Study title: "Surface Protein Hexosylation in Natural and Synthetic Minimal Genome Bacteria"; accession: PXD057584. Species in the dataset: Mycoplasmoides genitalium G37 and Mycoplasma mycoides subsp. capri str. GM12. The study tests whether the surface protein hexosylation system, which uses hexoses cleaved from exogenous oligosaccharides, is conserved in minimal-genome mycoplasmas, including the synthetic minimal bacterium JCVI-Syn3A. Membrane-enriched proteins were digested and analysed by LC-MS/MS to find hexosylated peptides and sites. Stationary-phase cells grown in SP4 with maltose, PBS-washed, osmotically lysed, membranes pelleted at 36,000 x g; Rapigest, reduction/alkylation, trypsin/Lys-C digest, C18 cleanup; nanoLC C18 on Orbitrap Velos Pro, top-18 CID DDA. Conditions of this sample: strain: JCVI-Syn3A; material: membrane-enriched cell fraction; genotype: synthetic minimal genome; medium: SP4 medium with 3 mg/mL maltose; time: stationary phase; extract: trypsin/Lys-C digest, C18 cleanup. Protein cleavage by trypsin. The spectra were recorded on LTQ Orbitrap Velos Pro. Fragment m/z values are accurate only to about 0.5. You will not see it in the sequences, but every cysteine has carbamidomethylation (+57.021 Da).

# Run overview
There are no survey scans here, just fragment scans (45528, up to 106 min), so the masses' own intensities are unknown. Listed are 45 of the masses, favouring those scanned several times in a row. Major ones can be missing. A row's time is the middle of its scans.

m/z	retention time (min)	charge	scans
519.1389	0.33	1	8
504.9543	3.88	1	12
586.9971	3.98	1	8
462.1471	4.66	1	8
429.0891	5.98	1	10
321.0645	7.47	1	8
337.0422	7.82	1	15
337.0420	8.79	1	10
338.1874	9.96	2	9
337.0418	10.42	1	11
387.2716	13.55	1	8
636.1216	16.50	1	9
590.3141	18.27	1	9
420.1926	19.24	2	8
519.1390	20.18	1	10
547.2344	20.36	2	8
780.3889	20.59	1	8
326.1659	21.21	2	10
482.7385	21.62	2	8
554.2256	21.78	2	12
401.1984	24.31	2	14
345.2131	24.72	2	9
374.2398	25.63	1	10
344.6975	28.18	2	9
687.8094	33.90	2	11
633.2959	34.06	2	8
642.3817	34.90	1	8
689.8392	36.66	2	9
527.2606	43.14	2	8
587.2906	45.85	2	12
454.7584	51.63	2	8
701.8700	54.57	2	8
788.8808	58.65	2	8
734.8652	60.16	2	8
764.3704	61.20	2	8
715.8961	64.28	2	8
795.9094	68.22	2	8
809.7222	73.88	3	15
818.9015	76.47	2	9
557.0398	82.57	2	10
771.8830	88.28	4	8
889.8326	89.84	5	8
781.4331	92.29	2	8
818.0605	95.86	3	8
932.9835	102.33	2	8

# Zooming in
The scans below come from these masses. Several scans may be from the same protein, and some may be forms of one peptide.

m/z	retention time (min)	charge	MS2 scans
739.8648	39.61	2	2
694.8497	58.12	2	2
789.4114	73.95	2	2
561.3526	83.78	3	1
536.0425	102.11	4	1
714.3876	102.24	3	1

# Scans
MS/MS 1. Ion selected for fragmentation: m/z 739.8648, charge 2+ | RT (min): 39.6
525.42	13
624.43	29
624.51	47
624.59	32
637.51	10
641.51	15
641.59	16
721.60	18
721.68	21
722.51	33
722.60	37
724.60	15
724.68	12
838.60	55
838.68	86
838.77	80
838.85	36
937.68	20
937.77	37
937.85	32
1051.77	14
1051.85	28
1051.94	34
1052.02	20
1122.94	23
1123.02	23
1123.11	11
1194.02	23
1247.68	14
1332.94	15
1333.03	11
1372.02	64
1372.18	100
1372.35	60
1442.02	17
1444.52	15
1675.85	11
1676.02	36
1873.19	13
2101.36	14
Match: GVEAANVNSYQQAK
Match confidence: good, 90%
Assigned peaks: {"b6-NH3": 525.42, "b7-NH3": 624.59, "y5": 637.51, "b7": 641.59, "y6": 724.60, "y7": 838.68, "y8": 937.77, "y9": 1051.94, "y10": 1123.02, "y11": 1194.02, "b13": 1332.94}

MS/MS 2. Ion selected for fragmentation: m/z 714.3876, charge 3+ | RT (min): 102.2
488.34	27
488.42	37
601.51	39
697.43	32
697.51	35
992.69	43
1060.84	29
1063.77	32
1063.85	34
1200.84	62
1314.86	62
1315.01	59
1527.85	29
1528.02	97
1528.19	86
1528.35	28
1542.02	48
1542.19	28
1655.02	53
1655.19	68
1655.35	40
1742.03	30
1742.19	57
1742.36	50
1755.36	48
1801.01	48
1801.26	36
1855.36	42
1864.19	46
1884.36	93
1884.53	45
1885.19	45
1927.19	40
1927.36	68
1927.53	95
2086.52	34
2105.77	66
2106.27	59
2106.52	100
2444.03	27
Match: EKENLTLIHAFDDIEIIK
Match confidence: good, 90%
Assigned peaks: {"b6-H2O or b12-H2O++": 697.51, "y8": 992.69, "b9-H2O": 1060.84, "y9": 1063.85, "y10": 1200.84, "y13": 1528.02, "y15": 1755.36, "y16": 1884.36}

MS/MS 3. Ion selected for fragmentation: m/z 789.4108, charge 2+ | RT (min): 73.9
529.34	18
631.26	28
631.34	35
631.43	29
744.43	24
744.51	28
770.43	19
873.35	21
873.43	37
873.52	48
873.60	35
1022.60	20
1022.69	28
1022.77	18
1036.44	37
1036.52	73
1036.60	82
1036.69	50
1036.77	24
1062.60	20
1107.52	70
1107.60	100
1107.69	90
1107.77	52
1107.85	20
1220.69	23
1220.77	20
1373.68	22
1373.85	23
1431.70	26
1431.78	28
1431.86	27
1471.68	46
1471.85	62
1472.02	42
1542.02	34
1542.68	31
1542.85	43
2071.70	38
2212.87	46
Match: GQATIAYEIDQQIK
Match confidence: firm, 99%
Assigned peaks: {"y5": 631.34, "y6": 744.51, "y7": 873.52, "y8": 1036.60, "b10": 1062.60, "y9": 1107.60, "y10": 1220.69, "b13": 1431.78}

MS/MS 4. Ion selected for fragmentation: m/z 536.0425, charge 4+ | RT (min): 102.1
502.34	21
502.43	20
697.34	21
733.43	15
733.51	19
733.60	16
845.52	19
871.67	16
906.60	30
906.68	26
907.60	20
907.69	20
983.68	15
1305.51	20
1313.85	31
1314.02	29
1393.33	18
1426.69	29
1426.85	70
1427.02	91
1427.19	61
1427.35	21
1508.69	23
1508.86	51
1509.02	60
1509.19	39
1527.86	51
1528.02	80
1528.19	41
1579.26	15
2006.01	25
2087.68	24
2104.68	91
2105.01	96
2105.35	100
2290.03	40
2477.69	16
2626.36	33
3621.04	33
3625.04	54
Match: EKENLTLIHAFDDIEIIK
Match confidence: good, 90%
Assigned peaks: {"y4": 502.34, "b6-H2O or b12-H2O++": 697.34, "y7": 845.52, "y11": 1313.85, "y12": 1427.02, "b13-H2O": 1508.86, "y13": 1528.02}

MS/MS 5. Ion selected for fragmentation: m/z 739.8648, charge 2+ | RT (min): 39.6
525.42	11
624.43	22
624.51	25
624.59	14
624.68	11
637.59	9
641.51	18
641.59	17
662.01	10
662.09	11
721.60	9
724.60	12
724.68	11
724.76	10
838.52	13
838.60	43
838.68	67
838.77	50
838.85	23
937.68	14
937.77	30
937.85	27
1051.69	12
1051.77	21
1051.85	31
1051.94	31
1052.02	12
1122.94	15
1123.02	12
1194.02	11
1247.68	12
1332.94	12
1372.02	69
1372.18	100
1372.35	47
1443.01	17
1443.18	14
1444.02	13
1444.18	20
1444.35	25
Same precursor as scan 1 and at about the same time. Recurring here: scan 1's b13, y5, y6, y7, y8, y9, y10 and y11.
Match: GVEAANVNSYQQAK
Match confidence: good, 90%
Assigned peaks: {"b6-NH3": 525.42, "b7-NH3": 624.51, "y5": 637.59, "b7": 641.51, "y12++": 662.09, "y6": 724.60, "y7": 838.68, "y8": 937.77, "y9": 1051.85, "y10": 1122.94, "y11": 1194.02, "b13": 1332.94}

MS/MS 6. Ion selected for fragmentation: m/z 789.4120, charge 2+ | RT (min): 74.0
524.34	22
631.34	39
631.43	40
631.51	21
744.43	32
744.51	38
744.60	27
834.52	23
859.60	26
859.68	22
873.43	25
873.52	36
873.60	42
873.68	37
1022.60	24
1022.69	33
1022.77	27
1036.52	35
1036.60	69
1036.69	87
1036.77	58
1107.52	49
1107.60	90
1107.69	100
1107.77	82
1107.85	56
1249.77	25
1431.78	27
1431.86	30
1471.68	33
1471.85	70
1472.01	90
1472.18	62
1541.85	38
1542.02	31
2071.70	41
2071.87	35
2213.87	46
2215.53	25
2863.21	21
Same precursor as scan 3 and at about the same time. Shared peaks include that scan's b13, y5, y6, y7, y8 and y9.
Match: GQATIAYEIDQQIK
Match confidence: good, 90%
Assigned peaks: {"b6-H2O": 524.34, "y5": 631.43, "y6": 744.51, "b8": 834.52, "y7": 873.60, "y8": 1036.69, "y9": 1107.69, "b13": 1431.86}

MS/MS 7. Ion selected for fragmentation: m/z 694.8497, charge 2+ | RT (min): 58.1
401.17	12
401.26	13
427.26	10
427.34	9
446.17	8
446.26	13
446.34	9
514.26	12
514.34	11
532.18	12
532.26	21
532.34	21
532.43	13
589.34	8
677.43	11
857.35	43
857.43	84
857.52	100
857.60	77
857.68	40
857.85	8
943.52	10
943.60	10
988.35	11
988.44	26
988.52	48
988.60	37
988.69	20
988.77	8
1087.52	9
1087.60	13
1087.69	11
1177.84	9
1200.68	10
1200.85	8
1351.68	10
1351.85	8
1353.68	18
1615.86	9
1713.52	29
Match: STIVMPENAPMAK
Match confidence: good, 90%
Assigned peaks: {"b4": 401.26, "y4": 446.26, "b5-H2O": 514.26, "b5": 532.34, "y8": 857.52, "b9": 943.52, "y9": 988.52, "y10": 1087.60, "y11": 1200.68}

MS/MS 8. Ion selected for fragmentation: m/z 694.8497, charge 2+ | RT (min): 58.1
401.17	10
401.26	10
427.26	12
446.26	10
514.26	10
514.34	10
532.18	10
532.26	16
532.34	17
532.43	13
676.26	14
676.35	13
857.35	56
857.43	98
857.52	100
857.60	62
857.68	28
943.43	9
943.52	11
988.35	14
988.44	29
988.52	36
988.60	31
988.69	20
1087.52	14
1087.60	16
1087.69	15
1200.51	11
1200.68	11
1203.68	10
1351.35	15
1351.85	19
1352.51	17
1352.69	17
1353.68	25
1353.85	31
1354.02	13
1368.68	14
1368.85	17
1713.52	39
Same precursor as scan 7 and at about the same time. Shared peaks include scan 7's b4, b5, b9, y4, y8, y9, y10 and y11.
Match: STIVMPENAPMAK
Match confidence: good, 90%
Assigned peaks: {"b4": 401.26, "y4": 446.26, "b5-H2O": 514.26, "b5": 532.34, "y8": 857.52, "b9": 943.52, "y9": 988.52, "y10": 1087.60, "y11": 1200.68}

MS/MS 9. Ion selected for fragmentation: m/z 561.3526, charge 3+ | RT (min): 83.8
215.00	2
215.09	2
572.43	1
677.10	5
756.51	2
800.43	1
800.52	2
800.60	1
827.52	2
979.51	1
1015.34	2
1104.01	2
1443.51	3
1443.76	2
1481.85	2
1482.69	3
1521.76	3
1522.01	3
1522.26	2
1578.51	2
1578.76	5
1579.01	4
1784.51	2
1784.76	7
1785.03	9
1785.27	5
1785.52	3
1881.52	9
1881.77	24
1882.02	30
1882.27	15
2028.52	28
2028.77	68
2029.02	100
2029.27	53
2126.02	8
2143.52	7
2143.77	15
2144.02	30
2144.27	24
Match: TVGRLATQVALVLRGK
Match confidence: fair, 65%
Assigned peaks: {"y5": 572.43, "y7": 756.51, "b8": 827.52, "y14": 1481.85}

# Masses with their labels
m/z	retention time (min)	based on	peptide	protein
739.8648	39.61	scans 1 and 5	GVEAANVNSYQQAK	ilvA
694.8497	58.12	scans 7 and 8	STIVMPENAPMAK	ilvA
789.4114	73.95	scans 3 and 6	GQATIAYEIDQQIK	ilvA
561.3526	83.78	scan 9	TVGRLATQVALVLRGK (uncertain)	rplM, if the peptide is right
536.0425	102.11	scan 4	EKENLTLIHAFDDIEIIK	ilvA
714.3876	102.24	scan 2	EKENLTLIHAFDDIEIIK	ilvA

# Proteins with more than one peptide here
- Scans 1, 2, 3, 4, 5, 6, 7 and 8: 4 peptides of L-threonine dehydratase catabolic TdcB (ilvA, A0AAE2EHC3, Mycoplasma mycoides). These scans cover residues 97-109, 139-170 and 203-216 of its 408 residues.